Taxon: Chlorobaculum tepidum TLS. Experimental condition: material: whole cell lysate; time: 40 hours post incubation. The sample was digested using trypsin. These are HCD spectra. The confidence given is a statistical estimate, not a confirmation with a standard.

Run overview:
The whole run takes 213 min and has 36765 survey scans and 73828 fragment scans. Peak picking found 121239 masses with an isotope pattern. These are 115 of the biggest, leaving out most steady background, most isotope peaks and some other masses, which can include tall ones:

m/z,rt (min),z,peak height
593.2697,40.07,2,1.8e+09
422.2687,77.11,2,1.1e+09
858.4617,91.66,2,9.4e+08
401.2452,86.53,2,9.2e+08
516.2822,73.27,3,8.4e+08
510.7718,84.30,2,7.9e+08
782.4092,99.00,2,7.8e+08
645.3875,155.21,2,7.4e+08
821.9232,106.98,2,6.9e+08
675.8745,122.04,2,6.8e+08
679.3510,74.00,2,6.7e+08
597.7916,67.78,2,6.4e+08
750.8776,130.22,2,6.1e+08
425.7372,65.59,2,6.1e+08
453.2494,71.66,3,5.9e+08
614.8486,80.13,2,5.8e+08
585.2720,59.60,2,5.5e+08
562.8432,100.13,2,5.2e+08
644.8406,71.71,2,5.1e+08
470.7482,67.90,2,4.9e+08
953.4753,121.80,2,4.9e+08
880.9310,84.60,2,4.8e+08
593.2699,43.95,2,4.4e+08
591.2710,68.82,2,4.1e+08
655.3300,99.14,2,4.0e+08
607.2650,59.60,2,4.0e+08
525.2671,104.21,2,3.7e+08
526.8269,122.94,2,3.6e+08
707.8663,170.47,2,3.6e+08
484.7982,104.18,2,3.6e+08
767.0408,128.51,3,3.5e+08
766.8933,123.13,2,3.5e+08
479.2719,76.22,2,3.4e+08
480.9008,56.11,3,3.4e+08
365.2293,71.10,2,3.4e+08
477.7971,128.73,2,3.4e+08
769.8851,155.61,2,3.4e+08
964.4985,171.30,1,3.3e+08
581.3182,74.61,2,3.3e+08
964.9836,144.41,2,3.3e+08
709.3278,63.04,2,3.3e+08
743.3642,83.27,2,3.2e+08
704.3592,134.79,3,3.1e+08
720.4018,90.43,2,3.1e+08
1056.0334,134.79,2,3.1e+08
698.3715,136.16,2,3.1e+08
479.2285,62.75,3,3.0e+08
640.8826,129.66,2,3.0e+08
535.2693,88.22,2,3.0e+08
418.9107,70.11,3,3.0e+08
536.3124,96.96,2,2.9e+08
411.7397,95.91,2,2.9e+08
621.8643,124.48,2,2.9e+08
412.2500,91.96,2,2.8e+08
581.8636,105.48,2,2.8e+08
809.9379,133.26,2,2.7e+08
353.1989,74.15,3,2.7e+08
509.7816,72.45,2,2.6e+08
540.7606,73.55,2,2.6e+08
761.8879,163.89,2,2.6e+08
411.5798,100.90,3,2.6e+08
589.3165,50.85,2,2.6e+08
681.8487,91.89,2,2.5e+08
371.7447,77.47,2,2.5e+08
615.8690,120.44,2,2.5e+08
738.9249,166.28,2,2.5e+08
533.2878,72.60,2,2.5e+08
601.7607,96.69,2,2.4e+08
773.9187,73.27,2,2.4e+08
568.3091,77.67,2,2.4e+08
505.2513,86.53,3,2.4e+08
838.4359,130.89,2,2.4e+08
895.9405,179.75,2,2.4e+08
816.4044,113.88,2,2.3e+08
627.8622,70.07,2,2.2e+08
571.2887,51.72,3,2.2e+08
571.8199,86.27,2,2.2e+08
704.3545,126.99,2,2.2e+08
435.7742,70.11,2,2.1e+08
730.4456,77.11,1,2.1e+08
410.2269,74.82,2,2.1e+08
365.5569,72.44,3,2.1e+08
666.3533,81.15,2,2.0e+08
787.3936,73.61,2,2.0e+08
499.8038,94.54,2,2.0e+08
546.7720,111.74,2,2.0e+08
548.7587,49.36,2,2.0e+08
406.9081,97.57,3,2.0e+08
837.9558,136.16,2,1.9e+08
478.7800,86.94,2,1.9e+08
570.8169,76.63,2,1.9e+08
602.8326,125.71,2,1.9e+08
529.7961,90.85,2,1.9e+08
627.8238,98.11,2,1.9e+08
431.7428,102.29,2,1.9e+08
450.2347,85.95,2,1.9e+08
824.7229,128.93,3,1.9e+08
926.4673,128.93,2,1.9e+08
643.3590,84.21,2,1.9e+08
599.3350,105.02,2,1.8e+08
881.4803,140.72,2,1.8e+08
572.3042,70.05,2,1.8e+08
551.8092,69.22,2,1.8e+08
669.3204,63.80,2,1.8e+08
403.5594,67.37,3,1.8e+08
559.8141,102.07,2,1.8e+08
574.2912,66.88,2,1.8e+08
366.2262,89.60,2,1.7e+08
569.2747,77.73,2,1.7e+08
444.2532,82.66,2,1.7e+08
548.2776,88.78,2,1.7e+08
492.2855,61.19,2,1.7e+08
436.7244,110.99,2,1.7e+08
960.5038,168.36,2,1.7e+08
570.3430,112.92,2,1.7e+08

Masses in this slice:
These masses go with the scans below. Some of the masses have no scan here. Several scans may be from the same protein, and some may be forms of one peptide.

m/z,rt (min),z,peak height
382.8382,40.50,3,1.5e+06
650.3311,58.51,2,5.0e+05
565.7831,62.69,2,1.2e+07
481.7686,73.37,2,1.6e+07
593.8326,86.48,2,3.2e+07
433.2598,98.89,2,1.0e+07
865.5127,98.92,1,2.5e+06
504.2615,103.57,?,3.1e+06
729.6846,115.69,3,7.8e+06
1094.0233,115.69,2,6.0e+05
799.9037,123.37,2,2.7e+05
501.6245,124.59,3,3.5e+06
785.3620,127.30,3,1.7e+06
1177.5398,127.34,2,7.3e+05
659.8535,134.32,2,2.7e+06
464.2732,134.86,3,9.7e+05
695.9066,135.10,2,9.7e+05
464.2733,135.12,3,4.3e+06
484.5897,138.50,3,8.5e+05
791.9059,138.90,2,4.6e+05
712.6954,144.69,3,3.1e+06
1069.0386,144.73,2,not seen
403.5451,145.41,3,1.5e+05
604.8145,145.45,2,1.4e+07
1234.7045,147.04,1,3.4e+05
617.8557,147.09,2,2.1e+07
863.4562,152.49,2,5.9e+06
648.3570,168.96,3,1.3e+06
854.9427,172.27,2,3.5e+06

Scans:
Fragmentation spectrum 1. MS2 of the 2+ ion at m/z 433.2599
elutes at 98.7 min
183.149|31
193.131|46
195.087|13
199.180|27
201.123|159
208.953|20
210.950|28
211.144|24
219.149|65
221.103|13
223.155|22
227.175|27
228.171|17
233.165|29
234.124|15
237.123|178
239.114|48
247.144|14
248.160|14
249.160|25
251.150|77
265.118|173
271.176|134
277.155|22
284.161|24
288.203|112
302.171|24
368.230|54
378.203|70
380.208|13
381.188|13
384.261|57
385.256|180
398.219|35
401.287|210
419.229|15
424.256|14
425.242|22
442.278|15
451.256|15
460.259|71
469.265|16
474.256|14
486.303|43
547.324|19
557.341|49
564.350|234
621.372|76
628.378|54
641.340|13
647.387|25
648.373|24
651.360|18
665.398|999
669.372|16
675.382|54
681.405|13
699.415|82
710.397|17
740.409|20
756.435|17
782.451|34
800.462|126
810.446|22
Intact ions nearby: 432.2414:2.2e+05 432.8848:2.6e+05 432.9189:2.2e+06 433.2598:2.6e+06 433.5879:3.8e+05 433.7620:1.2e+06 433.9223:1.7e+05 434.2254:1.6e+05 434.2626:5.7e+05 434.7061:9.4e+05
Peptide: SITYILR - 0.99
Source protein: Peptide ABC transporter, periplasmic peptide-binding protein (CT1632, Q8KBZ8)
Assignments:
mz,ion
665.398,y5
564.350,y4
401.287,y3
237.123,int. TY-CO
265.118,int. TY
201.123,b2
271.176,y2-NH3
288.203,y2
378.203,int. ITY
384.261,y3-NH3
227.175,int. IL
199.180,int. IL-CO
249.160,int. YI-CO
647.387,y5-H2O
648.373,y5-NH3
284.161,b3-H2O
302.171,b3
277.155,int. YI
547.324,y4-NH3
424.256,prec-H2O^2
Probable co-eluting peptide: VFLHTAAATPLR, 3+, precursor 432.92. Ions: b2 247.144, y3 385.256, y4 486.303, y5 557.341, y6 628.378, b6 669.372, y7 699.415, b7 740.409, y8 800.462

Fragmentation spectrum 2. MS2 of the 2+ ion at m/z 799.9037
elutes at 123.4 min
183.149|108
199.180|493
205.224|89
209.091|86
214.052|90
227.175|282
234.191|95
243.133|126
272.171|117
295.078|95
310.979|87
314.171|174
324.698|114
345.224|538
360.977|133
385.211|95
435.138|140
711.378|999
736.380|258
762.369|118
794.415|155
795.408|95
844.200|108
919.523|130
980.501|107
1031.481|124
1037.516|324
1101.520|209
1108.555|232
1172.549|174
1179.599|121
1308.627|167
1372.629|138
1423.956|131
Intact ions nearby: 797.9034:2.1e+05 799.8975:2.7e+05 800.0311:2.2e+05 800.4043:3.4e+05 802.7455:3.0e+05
Peptide: LLEAAGWM[Oxidation]PGPDGIR - 0.90
Source protein: Peptide ABC transporter, periplasmic peptide-binding protein (CT1632, Q8KBZ8)
Assignments:
mz,ion
711.378,y7
345.224,y3
199.180,a2
1037.516,y10-CH4SO
227.175,b2
1108.555,y11-CH4SO
1101.520,y10
1172.549,y11
314.171,int. LEA
1308.627,y13-CH4SO
794.415,y8-CH4SO
1372.629,y13
243.133,int. LE

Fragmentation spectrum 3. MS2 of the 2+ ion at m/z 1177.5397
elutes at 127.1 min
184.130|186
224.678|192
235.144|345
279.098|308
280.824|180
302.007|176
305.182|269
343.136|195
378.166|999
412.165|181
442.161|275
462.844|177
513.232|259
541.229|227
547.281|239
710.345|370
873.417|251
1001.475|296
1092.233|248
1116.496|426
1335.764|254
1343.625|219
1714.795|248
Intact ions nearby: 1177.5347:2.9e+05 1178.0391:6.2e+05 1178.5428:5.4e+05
Peptide: VYDYVGWQNIDGAYYNQTGK - 0.99
Source protein: Peptide ABC transporter, periplasmic peptide-binding protein (CT1632, Q8KBZ8)
Assignments:
mz,ion
378.166,b3
1116.496,y10
710.345,y6
235.144,a2
279.098,int. YD
1001.475,y9
442.161,int. YDY
305.182,y3
513.232,a4
873.417,y7
1714.795,y15
547.281,y5
541.229,b4
1343.625,y12

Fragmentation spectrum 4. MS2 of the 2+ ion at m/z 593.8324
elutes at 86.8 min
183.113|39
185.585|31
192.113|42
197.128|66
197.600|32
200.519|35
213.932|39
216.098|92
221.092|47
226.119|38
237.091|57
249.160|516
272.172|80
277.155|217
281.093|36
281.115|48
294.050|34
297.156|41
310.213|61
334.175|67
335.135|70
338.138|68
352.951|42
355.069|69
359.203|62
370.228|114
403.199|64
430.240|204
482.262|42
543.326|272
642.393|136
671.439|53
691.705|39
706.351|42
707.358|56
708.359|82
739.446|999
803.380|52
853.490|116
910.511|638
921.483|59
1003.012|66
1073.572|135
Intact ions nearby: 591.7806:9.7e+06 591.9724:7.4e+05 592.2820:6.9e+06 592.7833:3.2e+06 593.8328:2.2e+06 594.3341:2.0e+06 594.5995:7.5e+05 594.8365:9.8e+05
Peptide: LYGNPVIASPR - 0.99
Source protein: Peptide ABC transporter, periplasmic peptide-binding protein (CT1632, Q8KBZ8)
Assignments:
mz,ion
739.446,y7
910.511,y9
249.160,a2
543.326,y5
277.155,b2
430.240,y4
642.393,y6
1073.572,y10
853.490,y8
370.228,y7^2
272.172,y2
335.135,int. YGN
334.175,b3
197.128,int. PV
359.203,y3
310.213,int. PVI
221.092,int. YG

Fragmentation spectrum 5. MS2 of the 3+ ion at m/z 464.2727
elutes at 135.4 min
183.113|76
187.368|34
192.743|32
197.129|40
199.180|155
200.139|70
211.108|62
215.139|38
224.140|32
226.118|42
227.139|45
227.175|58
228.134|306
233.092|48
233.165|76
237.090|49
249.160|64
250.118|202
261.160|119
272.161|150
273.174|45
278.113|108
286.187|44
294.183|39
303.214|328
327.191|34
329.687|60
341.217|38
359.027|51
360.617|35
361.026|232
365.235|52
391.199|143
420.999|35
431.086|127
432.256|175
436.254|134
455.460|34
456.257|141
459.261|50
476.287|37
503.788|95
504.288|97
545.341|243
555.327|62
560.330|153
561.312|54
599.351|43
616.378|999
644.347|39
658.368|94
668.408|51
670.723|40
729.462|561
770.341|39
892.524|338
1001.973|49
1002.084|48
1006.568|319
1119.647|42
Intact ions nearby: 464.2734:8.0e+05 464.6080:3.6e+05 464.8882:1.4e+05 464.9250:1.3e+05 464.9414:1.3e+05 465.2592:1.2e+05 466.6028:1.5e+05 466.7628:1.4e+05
Peptide: TGLLNYLALEKR - 0.99
Source protein: Peptide ABC transporter, periplasmic peptide-binding protein (CT1632, Q8KBZ8)
Assignments:
mz,ion
616.378,y5
729.462,y6
892.524,y7
303.214,y2
1006.568,y8
228.134,int. LN
545.341,y4
250.118,int. NY-CO
432.256,y3
199.180,int. LL-CO
560.330,y9^2
272.161,b3
391.199,int. LNY
278.113,int. NY
504.288,y8^2+i
503.788,y8^2
200.139,int. LN-CO
227.175,int. LL
365.235,y6^2
273.174,y4^2
286.187,y2-NH3
599.351,y5-NH3
1119.647,y9
644.347,b6-H2O
341.217,int. LLN

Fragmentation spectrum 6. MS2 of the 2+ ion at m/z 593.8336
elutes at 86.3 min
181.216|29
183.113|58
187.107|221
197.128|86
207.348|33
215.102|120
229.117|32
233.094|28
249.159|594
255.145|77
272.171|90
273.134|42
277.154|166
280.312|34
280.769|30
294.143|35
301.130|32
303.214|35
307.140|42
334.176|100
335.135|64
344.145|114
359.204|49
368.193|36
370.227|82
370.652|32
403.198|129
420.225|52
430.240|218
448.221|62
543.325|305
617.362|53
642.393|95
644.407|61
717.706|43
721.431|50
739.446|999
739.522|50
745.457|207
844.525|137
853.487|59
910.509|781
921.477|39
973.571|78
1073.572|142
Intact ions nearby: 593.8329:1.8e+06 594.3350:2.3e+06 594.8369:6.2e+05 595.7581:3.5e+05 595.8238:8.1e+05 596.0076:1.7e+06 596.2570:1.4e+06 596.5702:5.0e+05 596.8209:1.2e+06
Same precursor as scan 4. The peaks in common include scan 4's y4, y5, y6, y7, y7^2, y8, y9 and y10.
Peptide: LYGNPVIASPR - 0.99
Source protein: Peptide ABC transporter, periplasmic peptide-binding protein (CT1632, Q8KBZ8)
Assignments:
mz,ion
739.446,y7
910.509,y9
249.159,a2
543.325,y5
430.240,y4
277.154,b2
1073.572,y10
334.176,b3
642.393,y6
272.171,y2
197.128,int. PV
370.227,y7^2
255.145,y2-NH3
335.135,int. YGN
448.221,b4
853.487,y8
420.225,a4
721.431,y7-H2O
359.204,y3
368.193,int. GNPV
Probable co-eluting peptide: DVEVTLIDRK, 2+, precursor 594.34. Ions: b2 215.102, y2 303.214, b3 344.145, y5 644.407, y6 745.457, y7 844.525, y8 973.571

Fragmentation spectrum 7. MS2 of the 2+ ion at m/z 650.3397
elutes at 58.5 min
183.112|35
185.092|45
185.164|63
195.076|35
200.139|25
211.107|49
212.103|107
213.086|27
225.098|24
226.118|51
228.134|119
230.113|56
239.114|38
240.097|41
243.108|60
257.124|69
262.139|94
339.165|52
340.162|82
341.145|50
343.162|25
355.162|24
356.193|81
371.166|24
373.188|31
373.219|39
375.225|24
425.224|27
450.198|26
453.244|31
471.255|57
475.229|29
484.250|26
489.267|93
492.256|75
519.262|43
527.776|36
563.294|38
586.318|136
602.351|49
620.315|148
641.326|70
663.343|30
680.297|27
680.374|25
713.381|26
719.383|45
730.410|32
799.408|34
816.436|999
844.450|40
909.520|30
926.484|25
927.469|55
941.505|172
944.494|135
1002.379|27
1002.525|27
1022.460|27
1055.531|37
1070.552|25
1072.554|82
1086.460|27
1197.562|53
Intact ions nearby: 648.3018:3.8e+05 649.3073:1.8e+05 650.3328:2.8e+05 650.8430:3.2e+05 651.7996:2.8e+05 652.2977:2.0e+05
Peptide: LNQQPVGAGPYR - 0.90
Source protein: Peptide ABC transporter, periplasmic peptide-binding protein (CT1632, Q8KBZ8)
Assignments:
mz,ion
816.436,y8
620.315,y6
944.494,y9
228.134,b2
1072.554,y10
356.193,b3
492.256,y4
257.124,int. QQ
243.108,int. NQ
927.469,y9-NH3
339.165,b3-NH3
226.118,int. QP
211.107,b2-NH3
719.383,y7
563.294,y5
1055.531,y10-NH3
799.408,y8-NH3
453.244,int. QQPV
663.343,b6-NH3
475.229,y4-NH3
484.250,b4
200.139,a2
680.374,b6
371.166,int. NQQ
Probable co-eluting peptide: QTEPNQINIDK, 2+, precursor 650.33. Ions: b2 230.113, y2 262.139, y3 375.225, y4 489.267, y5 602.351, y6 730.410, y7 844.450, y8 941.505, y9 1070.552

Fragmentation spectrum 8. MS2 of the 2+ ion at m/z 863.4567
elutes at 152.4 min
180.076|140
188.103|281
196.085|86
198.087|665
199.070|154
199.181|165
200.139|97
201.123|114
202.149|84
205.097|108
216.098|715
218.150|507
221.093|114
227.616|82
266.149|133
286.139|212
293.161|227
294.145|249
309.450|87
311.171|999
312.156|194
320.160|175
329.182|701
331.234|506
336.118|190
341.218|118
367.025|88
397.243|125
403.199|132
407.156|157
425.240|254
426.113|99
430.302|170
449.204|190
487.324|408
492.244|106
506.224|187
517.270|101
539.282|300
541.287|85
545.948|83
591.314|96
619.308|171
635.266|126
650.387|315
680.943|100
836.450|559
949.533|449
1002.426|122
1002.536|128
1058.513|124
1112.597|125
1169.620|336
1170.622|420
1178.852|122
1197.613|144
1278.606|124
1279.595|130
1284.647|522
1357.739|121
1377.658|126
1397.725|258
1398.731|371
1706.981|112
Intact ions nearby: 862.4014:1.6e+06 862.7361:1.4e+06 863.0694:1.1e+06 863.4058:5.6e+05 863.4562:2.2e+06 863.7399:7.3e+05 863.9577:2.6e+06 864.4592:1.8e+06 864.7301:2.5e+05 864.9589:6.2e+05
Peptide: QSIIDGYLGEYGVLAK - 0.99
Source protein: Peptide ABC transporter, periplasmic peptide-binding protein (CT1632, Q8KBZ8)
Assignments:
mz,ion
311.171,b3-H2O
216.098,b2
329.182,b3
198.087,b2-H2O
836.450,y8
1284.647,y12
218.150,y2
331.234,y3
949.533,y9
1170.622,y11+i
487.324,y5
1398.731,y13+i
1169.620,y11
650.387,y6
539.282,b5-H2O
188.103,a2
1397.725,y13
425.240,b4-NH3
286.139,int. IDG
312.156,b3-NH3
449.204,int. IDGY
336.118,int. DGY
320.160,int. YGV
430.302,y4
407.156,int. GEYG
199.070,b2-NH3
1377.658,b13-H2O
1112.597,y10
1278.606,b12-H2O
1058.513,b10-H2O
341.218,int. GVLA
201.123,y2-NH3
221.093,int. GY
200.139,y2-H2O

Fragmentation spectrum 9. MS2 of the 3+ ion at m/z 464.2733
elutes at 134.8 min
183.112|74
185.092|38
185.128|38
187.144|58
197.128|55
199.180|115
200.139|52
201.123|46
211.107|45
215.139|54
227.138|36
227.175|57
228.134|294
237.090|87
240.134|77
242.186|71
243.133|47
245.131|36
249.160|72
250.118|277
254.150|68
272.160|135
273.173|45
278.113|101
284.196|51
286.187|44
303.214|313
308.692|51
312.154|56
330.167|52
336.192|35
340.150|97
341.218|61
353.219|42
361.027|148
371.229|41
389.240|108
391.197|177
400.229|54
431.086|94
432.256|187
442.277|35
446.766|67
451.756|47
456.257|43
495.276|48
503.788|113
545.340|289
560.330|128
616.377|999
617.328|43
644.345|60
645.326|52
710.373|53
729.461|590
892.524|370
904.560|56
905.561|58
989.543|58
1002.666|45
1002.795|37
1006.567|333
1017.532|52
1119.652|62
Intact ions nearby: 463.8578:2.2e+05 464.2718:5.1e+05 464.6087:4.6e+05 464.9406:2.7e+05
The same precursor as scan 5. The peaks in common include scan 5's y4^2, y5, y6, y7, y8, y8^2, y9 and y9^2.
Peptide: TGLLNYLALEKR - 0.99
Source protein: Peptide ABC transporter, periplasmic peptide-binding protein (CT1632, Q8KBZ8)
Assignments:
mz,ion
616.377,y5
729.461,y6
892.524,y7
1006.567,y8
303.214,y2
228.134,int. LN
545.340,y4
250.118,int. NY-CO
432.256,y3
391.197,int. LNY
272.160,b3
560.330,y9^2
199.180,int. LL-CO
503.788,y8^2
278.113,int. NY
254.150,b3-H2O
446.766,y7^2
1119.652,y9
341.218,int. LLN
644.345,b6-H2O
989.543,y8-NH3
227.175,int. LL
215.139,int. LE-CO
200.139,int. LN-CO
645.326,b6-NH3
308.692,y5^2
284.196,int. GLL
495.276,y8-NH3^2
243.133,int. LE
273.173,y4^2
286.187,y2-NH3
353.219,int. LEK-H2O
371.229,int. LEK
185.128,int. LA

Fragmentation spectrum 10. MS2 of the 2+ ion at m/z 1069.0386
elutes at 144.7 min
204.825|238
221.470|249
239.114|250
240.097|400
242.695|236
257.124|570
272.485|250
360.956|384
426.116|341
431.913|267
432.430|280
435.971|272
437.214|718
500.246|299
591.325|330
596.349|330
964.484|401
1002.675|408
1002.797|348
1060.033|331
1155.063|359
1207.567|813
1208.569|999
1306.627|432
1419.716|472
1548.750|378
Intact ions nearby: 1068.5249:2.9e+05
Peptide: QQFLAELVGADKGQVDFDR via the M+1 peak - 0.90
Source protein: Peptide ABC transporter, periplasmic peptide-binding protein (CT1632, Q8KBZ8)
Assignments:
mz,ion
1208.569,y11+i
1207.567,y11
437.214,y3
257.124,b2
1419.716,y13
1306.627,y12
964.484,y8
240.097,b2-NH3
1548.750,y14
1060.033,prec-NH3^2
500.246,b4-NH3
239.114,b2-H2O

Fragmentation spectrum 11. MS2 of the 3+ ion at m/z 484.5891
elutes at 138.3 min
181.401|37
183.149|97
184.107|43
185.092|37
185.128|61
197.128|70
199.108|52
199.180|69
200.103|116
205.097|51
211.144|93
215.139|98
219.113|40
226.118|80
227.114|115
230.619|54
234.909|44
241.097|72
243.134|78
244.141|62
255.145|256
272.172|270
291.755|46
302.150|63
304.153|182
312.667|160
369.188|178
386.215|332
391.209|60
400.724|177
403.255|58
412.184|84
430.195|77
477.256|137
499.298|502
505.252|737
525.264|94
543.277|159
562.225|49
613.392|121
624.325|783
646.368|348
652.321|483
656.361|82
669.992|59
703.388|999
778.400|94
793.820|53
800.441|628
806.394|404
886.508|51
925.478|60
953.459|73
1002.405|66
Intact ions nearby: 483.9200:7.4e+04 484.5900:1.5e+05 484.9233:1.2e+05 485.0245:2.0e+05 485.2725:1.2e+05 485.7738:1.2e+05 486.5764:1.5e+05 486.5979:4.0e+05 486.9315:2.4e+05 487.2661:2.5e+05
Peptide: SRFNFPGFINPR - 0.99
Source protein: Peptide ABC transporter, periplasmic peptide-binding protein (CT1632, Q8KBZ8)
Assignments:
mz,ion
703.388,y6
624.325,a5
505.252,b4
800.441,y7
499.298,y4
652.321,b5
806.394,b7
646.368,y5
386.215,y3
272.172,y2
255.145,y2-NH3
369.188,y3-NH3
400.724,y7^2
477.256,a4
227.114,b2-NH3
525.264,b9-NH3^2
778.400,a7
953.459,b8
302.150,int. FPG
244.141,b2
391.209,b3
205.097,int. GF

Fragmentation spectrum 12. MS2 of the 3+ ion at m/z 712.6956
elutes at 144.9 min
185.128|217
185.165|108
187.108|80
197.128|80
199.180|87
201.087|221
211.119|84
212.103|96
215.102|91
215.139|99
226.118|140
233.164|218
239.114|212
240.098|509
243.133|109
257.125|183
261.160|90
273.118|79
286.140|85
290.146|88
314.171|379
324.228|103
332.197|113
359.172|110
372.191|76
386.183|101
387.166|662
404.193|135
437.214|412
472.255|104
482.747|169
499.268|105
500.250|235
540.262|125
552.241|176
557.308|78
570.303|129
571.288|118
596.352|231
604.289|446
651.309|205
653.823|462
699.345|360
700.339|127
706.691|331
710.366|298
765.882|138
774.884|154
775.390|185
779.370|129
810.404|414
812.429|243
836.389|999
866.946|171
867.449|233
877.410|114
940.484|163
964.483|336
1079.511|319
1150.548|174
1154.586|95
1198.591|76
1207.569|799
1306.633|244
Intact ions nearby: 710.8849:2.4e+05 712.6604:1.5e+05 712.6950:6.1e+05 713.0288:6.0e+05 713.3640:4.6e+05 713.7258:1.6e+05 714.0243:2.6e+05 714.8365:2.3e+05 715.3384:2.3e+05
Peptide: QQFLAELVGADKGQVDFDR - 0.99
Source protein: Peptide ABC transporter, periplasmic peptide-binding protein (CT1632, Q8KBZ8)
Assignments:
mz,ion
836.389,y7
1207.569,y11
387.166,b3-NH3
240.098,b2-NH3
653.823,y12^2
604.289,y11^2
810.404,y15^2
437.214,y3
314.171,int. LAE
699.345,b6-H2O
964.483,y8
706.691,prec-H2O^3
1079.511,y9
710.366,y13^2
1306.633,y12
812.429,b7-H2O
500.250,b4-NH3
867.449,y16^2+i
201.087,int. AE
233.164,int. FL-CO
185.128,int. LA
239.114,b2-H2O
651.309,y5
775.390,y14^2+i
257.125,b2
552.241,y4
1150.548,y10
866.946,y16^2
482.747,y8^2
940.484,y17^2
774.884,y14^2
765.882,y14-H2O^2
404.193,b3
779.370,y6
570.303,b5-H2O
540.262,y9^2
571.288,b5-NH3
332.197,int. FLA
243.133,int. EL
499.268,b4-H2O
386.183,b3-H2O
215.139,int. EL-CO
1154.586,b11-H2O
215.102,int. VD
261.160,int. FL
290.146,y2
187.108,int. VD-CO
273.118,y2-NH3
372.191,int. GADK

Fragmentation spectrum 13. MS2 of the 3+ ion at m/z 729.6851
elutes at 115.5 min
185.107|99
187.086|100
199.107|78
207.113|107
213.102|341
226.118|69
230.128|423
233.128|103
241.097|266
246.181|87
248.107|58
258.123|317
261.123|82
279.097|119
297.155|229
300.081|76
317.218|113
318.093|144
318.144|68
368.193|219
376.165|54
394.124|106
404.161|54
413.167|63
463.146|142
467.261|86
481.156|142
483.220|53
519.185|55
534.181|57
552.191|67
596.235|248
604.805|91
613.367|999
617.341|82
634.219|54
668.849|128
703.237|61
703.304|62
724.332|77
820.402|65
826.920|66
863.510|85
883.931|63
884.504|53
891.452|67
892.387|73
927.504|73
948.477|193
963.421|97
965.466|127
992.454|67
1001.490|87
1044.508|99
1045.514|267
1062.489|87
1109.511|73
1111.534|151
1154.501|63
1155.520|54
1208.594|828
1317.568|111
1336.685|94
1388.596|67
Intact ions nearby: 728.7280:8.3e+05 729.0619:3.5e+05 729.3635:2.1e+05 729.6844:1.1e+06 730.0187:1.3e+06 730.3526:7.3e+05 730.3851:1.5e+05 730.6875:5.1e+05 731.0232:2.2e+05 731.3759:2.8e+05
Peptide: WAYDDSIKPYGYDPAQAVK - 0.99
Source protein: Peptide ABC transporter, periplasmic peptide-binding protein (CT1632, Q8KBZ8)
Assignments:
mz,ion
613.367,y6
1208.594,y11
230.128,a2
258.123,b2
596.235,int. PYGYD
297.155,int. PAQ
368.193,int. PAQA
948.477,y9
1111.534,y10
318.093,int. DDS
481.156,int. YDDS
668.849,y12^2
965.466,y17^2
279.097,int. YD
317.218,y3
394.124,int. YDD
233.128,int. PY-CO
1336.685,y12
604.805,y11^2
246.181,y2
467.261,int. PAQAV
261.123,int. PY
300.081,int. DDS-H2O
318.144,int. PYG
891.452,y8
883.931,y16^2

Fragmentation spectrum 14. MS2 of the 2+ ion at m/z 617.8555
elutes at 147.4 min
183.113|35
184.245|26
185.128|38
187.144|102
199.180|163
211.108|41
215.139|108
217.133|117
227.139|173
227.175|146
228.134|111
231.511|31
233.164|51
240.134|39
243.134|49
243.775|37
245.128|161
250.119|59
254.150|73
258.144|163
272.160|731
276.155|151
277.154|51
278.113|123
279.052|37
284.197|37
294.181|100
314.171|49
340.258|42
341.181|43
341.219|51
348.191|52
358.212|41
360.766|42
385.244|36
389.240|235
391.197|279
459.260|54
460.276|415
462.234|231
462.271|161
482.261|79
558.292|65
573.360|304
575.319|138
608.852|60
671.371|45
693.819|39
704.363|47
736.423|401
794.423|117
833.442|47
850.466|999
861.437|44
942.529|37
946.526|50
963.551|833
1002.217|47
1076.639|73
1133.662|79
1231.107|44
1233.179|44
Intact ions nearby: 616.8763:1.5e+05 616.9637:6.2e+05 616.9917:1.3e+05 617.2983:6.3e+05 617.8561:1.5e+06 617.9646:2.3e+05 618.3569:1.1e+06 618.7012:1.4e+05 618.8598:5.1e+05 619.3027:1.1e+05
Compared with scan 5, the neutral mass is about 156.10 Da lighter. The peaks in common include that scan's b3. Shifted by that mass: scan 5's y3 to 276.155 (y2 here), y4 to 389.240 (y3 here), y5 to 460.276 (y4 here), y6 to 573.360 (y5 here), y7 to 736.423 (y6 here).
Peptide: TGLLNYLALEK - 0.99
Source protein: Peptide ABC transporter, periplasmic peptide-binding protein (CT1632, Q8KBZ8)
Assignments:
mz,ion
850.466,y7
963.551,y8
272.160,b3
460.276,y4
736.423,y6
573.360,y5
391.197,int. LNY
389.240,y3
462.234,int. NYLA
258.144,y2-H2O
199.180,int. LL-CO
276.155,y2
227.175,int. LL
278.113,int. NY
228.134,int. LN
215.139,int. LE-CO
482.261,b5-NH3
1133.662,y10
254.150,b3-H2O
1076.639,y9
608.852,prec-H2O^2
250.119,int. NY-CO
348.191,int. YLA
277.154,int. YL
341.219,int. LLN
946.526,y8-NH3
314.171,int. ALE
243.134,int. LE
833.442,y7-NH3
185.128,int. LA
942.529,b9-NH3
284.197,int. GLL
385.244,b4

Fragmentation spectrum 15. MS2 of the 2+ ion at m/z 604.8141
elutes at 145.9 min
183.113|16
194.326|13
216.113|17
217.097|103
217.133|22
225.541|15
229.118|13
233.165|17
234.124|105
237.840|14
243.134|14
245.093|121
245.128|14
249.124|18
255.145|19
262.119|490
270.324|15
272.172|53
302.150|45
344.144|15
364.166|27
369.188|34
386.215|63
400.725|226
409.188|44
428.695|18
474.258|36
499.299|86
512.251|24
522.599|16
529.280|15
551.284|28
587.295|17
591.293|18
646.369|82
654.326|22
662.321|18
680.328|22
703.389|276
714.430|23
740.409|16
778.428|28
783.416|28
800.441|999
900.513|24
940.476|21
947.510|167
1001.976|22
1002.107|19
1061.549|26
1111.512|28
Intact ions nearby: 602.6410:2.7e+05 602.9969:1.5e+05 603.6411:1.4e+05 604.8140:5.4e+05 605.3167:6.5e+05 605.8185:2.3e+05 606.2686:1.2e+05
Relative to scan 11, the neutral mass is about 243.13 Da lighter. Recurring here: scan 11's y2, y3, y4, y5, y6, y7 and y7^2. Shifted by that mass: that scan's b4 to 262.119 (b2 here), b5 to 409.188 (b3 here).
Peptide: FNFPGFINPR - 0.99
Source protein: Peptide ABC transporter, periplasmic peptide-binding protein (CT1632, Q8KBZ8)
Assignments:
mz,ion
800.441,y7
262.119,b2
703.389,y6
400.725,y7^2
947.510,y8
245.093,b2-NH3
234.124,a2
499.299,y4
646.369,y5
386.215,y3
272.172,y2
302.150,int. FPG
409.188,b3
474.258,y8^2
369.188,y3-NH3
783.416,y7-NH3
1061.549,y9
217.133,int. FP-CO
255.145,y2-NH3
529.280,int. PGFIN
245.128,int. FP

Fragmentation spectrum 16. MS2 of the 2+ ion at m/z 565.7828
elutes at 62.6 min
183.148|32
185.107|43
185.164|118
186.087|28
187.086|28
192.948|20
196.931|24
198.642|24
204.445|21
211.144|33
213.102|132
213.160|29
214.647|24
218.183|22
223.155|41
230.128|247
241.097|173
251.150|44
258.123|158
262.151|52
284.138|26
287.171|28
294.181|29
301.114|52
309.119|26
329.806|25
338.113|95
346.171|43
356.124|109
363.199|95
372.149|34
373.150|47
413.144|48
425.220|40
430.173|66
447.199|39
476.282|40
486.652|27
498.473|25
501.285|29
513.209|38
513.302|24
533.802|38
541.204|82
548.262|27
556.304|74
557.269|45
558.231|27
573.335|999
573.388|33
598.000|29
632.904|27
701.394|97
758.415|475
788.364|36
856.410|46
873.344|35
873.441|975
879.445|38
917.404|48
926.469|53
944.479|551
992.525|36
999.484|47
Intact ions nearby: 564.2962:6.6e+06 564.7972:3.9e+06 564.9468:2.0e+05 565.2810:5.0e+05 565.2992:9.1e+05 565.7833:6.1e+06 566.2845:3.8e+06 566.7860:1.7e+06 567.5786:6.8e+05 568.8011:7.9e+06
Peptide: WADGQPITSR - 0.99
Source protein: Peptide ABC transporter, periplasmic peptide-binding protein (CT1632, Q8KBZ8)
Assignments:
mz,ion
573.335,y5
873.441,y8
944.479,y9
758.415,y7
230.128,a2
258.123,b2
701.394,y6
363.199,y3
541.204,b5-NH3
556.304,y5-NH3
430.173,b4
926.469,y9-H2O
301.114,int. DGQ
262.151,y2
373.150,b3
856.410,y8-NH3
557.269,prec-NH3^2
346.171,y3-NH3
476.282,y4
372.149,int. ADGQ
211.144,int. PI
183.148,int. PI-CO
287.171,y5^2
186.087,int. GQ
558.231,b5

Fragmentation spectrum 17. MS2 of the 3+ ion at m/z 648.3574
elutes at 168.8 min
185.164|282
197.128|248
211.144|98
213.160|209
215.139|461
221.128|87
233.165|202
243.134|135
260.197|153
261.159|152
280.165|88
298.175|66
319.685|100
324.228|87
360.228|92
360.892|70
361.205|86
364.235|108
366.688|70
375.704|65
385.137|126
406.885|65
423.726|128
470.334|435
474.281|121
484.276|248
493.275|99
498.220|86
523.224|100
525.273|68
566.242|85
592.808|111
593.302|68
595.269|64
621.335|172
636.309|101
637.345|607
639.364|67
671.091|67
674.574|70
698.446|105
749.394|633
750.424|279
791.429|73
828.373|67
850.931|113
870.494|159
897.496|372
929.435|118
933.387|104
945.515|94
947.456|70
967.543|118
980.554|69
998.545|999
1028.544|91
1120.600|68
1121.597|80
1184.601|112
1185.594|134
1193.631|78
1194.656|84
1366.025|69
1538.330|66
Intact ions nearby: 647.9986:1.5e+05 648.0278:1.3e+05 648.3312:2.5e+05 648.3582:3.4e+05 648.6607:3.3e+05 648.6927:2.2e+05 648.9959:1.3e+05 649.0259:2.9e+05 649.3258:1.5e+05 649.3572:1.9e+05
Peptide: ILHEQQPVTFLYWIR - 0.99
Source protein: Peptide ABC transporter, periplasmic peptide-binding protein (CT1632, Q8KBZ8)
Assignments:
mz,ion
998.545,y7
749.394,b6
637.345,y4
897.496,y6
750.424,y5
197.128,int. PV
233.165,int. FL-CO
621.335,b5
261.159,int. FL
423.726,b7^2
474.281,y3
364.235,b3
523.224,int. HEQQ
493.275,b4
945.515,b8
1028.544,b9-H2O
280.165,int. PVT-H2O
1194.656,y9
1193.631,b10
366.688,b6-NH3^2
525.273,int. TFLY
298.175,int. PVT

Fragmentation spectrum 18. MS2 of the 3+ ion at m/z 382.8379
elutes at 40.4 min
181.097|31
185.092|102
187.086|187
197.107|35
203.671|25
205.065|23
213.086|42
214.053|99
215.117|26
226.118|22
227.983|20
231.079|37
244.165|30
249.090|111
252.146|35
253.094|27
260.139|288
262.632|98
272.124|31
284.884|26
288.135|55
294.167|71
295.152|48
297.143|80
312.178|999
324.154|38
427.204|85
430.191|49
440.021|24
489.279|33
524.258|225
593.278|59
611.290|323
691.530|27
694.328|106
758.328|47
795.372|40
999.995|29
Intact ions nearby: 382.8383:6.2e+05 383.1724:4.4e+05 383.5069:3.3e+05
Peptide: TWTM[Oxidation]SPDHR - 0.99
Source protein: Peptide ABC transporter, periplasmic peptide-binding protein (CT1632, Q8KBZ8)
Assignments:
mz,ion
312.178,y2
611.290,y5
260.139,a2
524.258,y4
249.090,int. TM[Oxidation]
694.328,y6-CH4SO
185.092,int. SP
262.632,y4^2
427.204,y3
297.143,y5-H2O^2
294.167,y2-H2O
593.278,y5-H2O
288.135,b2
430.191,y7^2
295.152,y2-NH3
758.328,y6
213.086,int. PD
795.372,y7-CH4SO
231.079,int. TM[Oxidation]-H2O
253.094,int. DH

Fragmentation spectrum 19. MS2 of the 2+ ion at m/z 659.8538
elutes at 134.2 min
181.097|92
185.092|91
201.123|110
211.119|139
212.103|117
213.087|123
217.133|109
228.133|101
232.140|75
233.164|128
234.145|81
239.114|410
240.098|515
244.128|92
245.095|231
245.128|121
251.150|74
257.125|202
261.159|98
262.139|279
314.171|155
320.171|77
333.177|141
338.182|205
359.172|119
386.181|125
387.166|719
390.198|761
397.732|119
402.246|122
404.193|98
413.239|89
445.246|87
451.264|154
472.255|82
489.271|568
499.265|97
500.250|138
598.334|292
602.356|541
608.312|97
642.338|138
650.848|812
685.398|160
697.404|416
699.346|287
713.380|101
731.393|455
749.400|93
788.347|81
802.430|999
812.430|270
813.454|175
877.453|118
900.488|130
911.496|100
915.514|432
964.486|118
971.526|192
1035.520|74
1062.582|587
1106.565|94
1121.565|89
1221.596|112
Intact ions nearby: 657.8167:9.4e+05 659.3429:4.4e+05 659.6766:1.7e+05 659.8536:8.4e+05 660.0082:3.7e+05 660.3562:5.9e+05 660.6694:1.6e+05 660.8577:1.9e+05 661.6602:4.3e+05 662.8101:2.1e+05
Relative to scan 12, this peptide measures about 817.37 Da lighter. Recurring here: scan 12's b2 and b3. Shifted by that mass: scan 12's y9 to 262.139 (y2 here), y10 to 333.177 (y3 here), y11 to 390.198 (y4 here), y12 to 489.271 (y5 here).
Peptide: QQFLAELVGADK - 0.99
Source protein: Peptide ABC transporter, periplasmic peptide-binding protein (CT1632, Q8KBZ8)
Assignments:
mz,ion
802.430,y8
650.848,prec-H2O^2
390.198,y4
387.166,b3-NH3
1062.582,y10
489.271,y5
602.356,y6
240.098,b2-NH3
731.393,y7
915.514,y9
239.114,b2-H2O
699.346,b6-H2O
262.139,y2
812.430,b7-H2O
257.125,b2
314.171,int. LAE
333.177,y3
500.250,b4-NH3
233.164,int. FL-CO
386.181,b3-H2O
713.380,y7-H2O
228.133,int. VGA
911.496,b8-H2O
404.193,b3
261.159,int. FL
499.265,b4-H2O
244.128,y2-H2O
413.239,int. AELV
Probable co-eluting peptide: VTHLFVPM[Oxidation]ASGAM[Oxidation]ISGIGR, 3+, precursor 659.34. Ions: b2 201.123, y2 232.140, b3 338.182, y4 402.246, b4 451.264, b5 598.334, b6 697.404, y7 749.400, y9 877.453, y10 964.486, y11 1035.520

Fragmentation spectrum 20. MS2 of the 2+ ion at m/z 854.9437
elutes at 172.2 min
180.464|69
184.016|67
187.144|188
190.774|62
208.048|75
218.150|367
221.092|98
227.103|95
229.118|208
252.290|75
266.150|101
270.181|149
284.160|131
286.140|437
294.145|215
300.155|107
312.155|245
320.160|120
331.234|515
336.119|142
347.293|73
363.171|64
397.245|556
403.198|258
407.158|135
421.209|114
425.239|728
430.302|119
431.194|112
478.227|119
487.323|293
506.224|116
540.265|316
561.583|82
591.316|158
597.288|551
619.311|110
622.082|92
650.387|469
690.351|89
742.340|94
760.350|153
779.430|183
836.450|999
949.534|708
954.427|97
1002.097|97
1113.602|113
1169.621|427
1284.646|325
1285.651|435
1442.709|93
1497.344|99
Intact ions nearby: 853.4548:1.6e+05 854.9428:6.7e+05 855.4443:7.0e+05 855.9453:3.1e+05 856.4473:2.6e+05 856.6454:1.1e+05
Against scan 8, this peptide measures about 17.03 Da lighter. Recurring here: that scan's y3, y4, y5, y6, y8, y9, y11 and y12. Moved by the same mass: scan 8's b3 to 312.155.
Peptide: [Gln->pyro-Glu]-QSIIDGYLGEYGVLAK - 0.99
Source protein: Peptide ABC transporter, periplasmic peptide-binding protein (CT1632, Q8KBZ8)
Assignments:
mz,ion
836.450,y8
425.239,b4
949.534,y9
397.245,a4
597.288,b6
331.234,y3
650.387,y6
286.140,int. IDG
1285.651,y12+i
1169.621,y11
218.150,y2
1284.646,y12
540.265,b5
487.323,y5
312.155,b3
294.145,b3-H2O
229.118,int. ID
779.430,y7
760.350,b7
270.181,int. GVL
336.119,int. DGY
407.158,int. GEYG
284.160,a3
320.160,int. YGV
430.302,y4
300.155,int. LGE
221.092,int. GY
742.340,b7-H2O

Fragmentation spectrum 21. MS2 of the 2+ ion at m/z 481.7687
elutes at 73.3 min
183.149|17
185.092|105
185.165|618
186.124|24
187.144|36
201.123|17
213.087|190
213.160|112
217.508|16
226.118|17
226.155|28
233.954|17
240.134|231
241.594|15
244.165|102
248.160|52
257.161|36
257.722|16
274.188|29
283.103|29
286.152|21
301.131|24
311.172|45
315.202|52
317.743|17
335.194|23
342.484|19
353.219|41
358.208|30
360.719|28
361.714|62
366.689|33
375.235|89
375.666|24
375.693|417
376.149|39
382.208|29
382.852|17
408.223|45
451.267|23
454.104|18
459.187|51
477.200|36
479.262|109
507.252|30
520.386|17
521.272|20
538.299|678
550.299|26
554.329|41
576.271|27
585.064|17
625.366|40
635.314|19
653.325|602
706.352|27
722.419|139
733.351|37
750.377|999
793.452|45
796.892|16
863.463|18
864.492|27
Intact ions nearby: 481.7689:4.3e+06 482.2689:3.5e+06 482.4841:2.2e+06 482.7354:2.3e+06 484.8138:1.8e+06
Peptide: VIPDYTVR - 0.99
Source protein: Peptide ABC transporter, periplasmic peptide-binding protein (CT1632, Q8KBZ8)
Assignments:
mz,ion
750.377,y6
538.299,y4
185.165,a2
653.325,y5
375.693,y6^2
213.087,int. PD
213.160,b2
185.092,int. PD-CO
375.235,y3
376.149,int. PDY
733.351,y6-NH3
257.161,y2-NH3
477.200,int. PDYT
366.689,y6-H2O^2
358.208,y3-NH3
274.188,y2
576.271,int. PDYTV
521.272,y4-NH3
635.314,y5-H2O
863.463,y7
201.123,int. TV

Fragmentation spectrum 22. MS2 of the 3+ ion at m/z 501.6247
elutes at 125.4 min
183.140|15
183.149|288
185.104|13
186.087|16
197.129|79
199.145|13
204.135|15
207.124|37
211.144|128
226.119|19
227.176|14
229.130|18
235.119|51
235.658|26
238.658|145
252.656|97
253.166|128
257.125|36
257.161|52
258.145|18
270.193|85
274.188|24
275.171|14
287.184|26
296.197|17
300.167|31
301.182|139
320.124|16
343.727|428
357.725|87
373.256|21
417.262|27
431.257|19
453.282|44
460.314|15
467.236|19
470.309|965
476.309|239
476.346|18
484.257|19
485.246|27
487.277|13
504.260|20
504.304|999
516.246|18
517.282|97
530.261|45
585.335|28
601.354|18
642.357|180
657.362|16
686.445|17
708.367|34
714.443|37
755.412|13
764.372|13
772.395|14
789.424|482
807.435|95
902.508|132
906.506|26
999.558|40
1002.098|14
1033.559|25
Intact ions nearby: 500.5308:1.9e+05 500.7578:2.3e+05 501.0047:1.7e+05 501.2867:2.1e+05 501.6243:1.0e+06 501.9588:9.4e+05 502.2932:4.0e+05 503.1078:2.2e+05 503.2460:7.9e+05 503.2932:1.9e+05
Peptide: IRPHPLFGDPVVR - 0.99
Source protein: Peptide ABC transporter, periplasmic peptide-binding protein (CT1632, Q8KBZ8)
Assignments:
mz,ion
504.304,b4
470.309,y4
789.424,y7
183.149,int. PL-CO
476.309,a4
642.357,y6
301.182,b5^2
902.508,y8
253.166,b2-NH3
211.144,int. PL
517.282,b9^2
252.656,b4^2
357.725,b6^2
270.193,b2
197.129,int. PV
257.161,y2-NH3
235.119,int. PH
530.261,int. PLFGD
453.282,y4-NH3
999.558,y9
714.443,b6
207.124,int. PH-CO
585.335,y5
235.658,y4^2
1033.559,b9
274.188,y2
373.256,y3
431.257,b7^2
601.354,b5
686.445,a6
296.197,int. PVV
320.124,int. FGD
772.395,y7-NH3
199.145,int. VV
487.277,b4-NH3

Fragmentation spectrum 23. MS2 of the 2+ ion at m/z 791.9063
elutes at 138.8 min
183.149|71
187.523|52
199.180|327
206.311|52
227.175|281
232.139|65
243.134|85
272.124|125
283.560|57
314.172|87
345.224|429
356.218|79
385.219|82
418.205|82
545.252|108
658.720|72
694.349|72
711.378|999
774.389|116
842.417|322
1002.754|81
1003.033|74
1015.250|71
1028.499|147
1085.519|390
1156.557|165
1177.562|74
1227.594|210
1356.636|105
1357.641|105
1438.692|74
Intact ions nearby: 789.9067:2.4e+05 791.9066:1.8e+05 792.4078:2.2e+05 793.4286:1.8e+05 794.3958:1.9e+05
Against scan 2, this peptide measures about 15.99 Da lighter. Shared peaks include that scan's b2, y3 and y7. Moved by the same mass: scan 2's y10 to 1085.519, y11 to 1156.557, y13 to 1356.636.
Peptide: LLEAAGWMPGPDGIR - 0.99
Source protein: Peptide ABC transporter, periplasmic peptide-binding protein (CT1632, Q8KBZ8)
Assignments:
mz,ion
711.378,y7
345.224,y3
1085.519,y10
199.180,a2
842.417,y8
227.175,b2
1227.594,y12
1156.557,y11
1028.499,y9
272.124,int. EAA
1356.636,y13
1357.641,y13+i
314.172,int. LEA
243.134,int. LE
356.218,b3
694.349,y7-NH3

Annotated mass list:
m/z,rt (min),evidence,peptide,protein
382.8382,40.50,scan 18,TWTM[Oxidation]SPDHR,"Peptide ABC transporter, periplasmic peptide-binding protein (Q8KBZ8)"
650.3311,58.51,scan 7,LNQQPVGAGPYR,"Peptide ABC transporter, periplasmic peptide-binding protein (Q8KBZ8)"
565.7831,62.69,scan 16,WADGQPITSR,"Peptide ABC transporter, periplasmic peptide-binding protein (Q8KBZ8)"
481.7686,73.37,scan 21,VIPDYTVR,"Peptide ABC transporter, periplasmic peptide-binding protein (Q8KBZ8)"
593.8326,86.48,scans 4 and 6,LYGNPVIASPR,"Peptide ABC transporter, periplasmic peptide-binding protein (Q8KBZ8)"
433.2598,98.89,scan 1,SITYILR,"Peptide ABC transporter, periplasmic peptide-binding protein (Q8KBZ8)"
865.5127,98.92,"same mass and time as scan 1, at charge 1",SITYILR,"Peptide ABC transporter, periplasmic peptide-binding protein (Q8KBZ8)"
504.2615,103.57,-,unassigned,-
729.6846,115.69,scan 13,WAYDDSIKPYGYDPAQAVK,"Peptide ABC transporter, periplasmic peptide-binding protein (Q8KBZ8)"
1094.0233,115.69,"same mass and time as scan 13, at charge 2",WAYDDSIKPYGYDPAQAVK,"Peptide ABC transporter, periplasmic peptide-binding protein (Q8KBZ8)"
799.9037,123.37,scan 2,LLEAAGWM[Oxidation]PGPDGIR,"Peptide ABC transporter, periplasmic peptide-binding protein (Q8KBZ8)"
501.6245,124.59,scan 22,IRPHPLFGDPVVR,"Peptide ABC transporter, periplasmic peptide-binding protein (Q8KBZ8)"
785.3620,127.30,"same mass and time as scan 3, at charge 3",VYDYVGWQNIDGAYYNQTGK,"Peptide ABC transporter, periplasmic peptide-binding protein (Q8KBZ8)"
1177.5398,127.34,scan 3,VYDYVGWQNIDGAYYNQTGK,"Peptide ABC transporter, periplasmic peptide-binding protein (Q8KBZ8)"
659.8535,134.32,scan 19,QQFLAELVGADK,"Peptide ABC transporter, periplasmic peptide-binding protein (Q8KBZ8)"
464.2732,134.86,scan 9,TGLLNYLALEKR,"Peptide ABC transporter, periplasmic peptide-binding protein (Q8KBZ8)"
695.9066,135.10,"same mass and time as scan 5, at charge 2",TGLLNYLALEKR,"Peptide ABC transporter, periplasmic peptide-binding protein (Q8KBZ8)"
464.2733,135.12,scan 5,TGLLNYLALEKR,"Peptide ABC transporter, periplasmic peptide-binding protein (Q8KBZ8)"
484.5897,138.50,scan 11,SRFNFPGFINPR,"Peptide ABC transporter, periplasmic peptide-binding protein (Q8KBZ8)"
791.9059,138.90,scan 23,LLEAAGWMPGPDGIR,"Peptide ABC transporter, periplasmic peptide-binding protein (Q8KBZ8)"
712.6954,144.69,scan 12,QQFLAELVGADKGQVDFDR,"Peptide ABC transporter, periplasmic peptide-binding protein (Q8KBZ8)"
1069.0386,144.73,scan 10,QQFLAELVGADKGQVDFDR via the M+1 peak,"Peptide ABC transporter, periplasmic peptide-binding protein (Q8KBZ8)"
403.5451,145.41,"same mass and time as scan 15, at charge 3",FNFPGFINPR,"Peptide ABC transporter, periplasmic peptide-binding protein (Q8KBZ8)"
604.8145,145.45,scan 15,FNFPGFINPR,"Peptide ABC transporter, periplasmic peptide-binding protein (Q8KBZ8)"
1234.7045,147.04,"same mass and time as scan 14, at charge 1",TGLLNYLALEK,"Peptide ABC transporter, periplasmic peptide-binding protein (Q8KBZ8)"
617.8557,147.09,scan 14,TGLLNYLALEK,"Peptide ABC transporter, periplasmic peptide-binding protein (Q8KBZ8)"
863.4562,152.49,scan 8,QSIIDGYLGEYGVLAK,"Peptide ABC transporter, periplasmic peptide-binding protein (Q8KBZ8)"
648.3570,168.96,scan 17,ILHEQQPVTFLYWIR,"Peptide ABC transporter, periplasmic peptide-binding protein (Q8KBZ8)"
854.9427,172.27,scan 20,[Gln->pyro-Glu]-QSIIDGYLGEYGVLAK,"Peptide ABC transporter, periplasmic peptide-binding protein (Q8KBZ8)"

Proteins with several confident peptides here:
- Scans 1, 2, 3, 4, 5, 6, 7, 8, 9, 10, 11, 12, 13, 14, 15, 16, 17, 18, 19, 20, 21, 22 and 23: 18 peptides of Peptide ABC transporter, periplasmic peptide-binding protein (CT1632, Q8KBZ8). These scans cover residues 38-49, 68-83, 88-97, 105-134, 184-195, 228-235, 274-306, 316-331, 340-373, 456-467 and 494-508 of its 542 residues.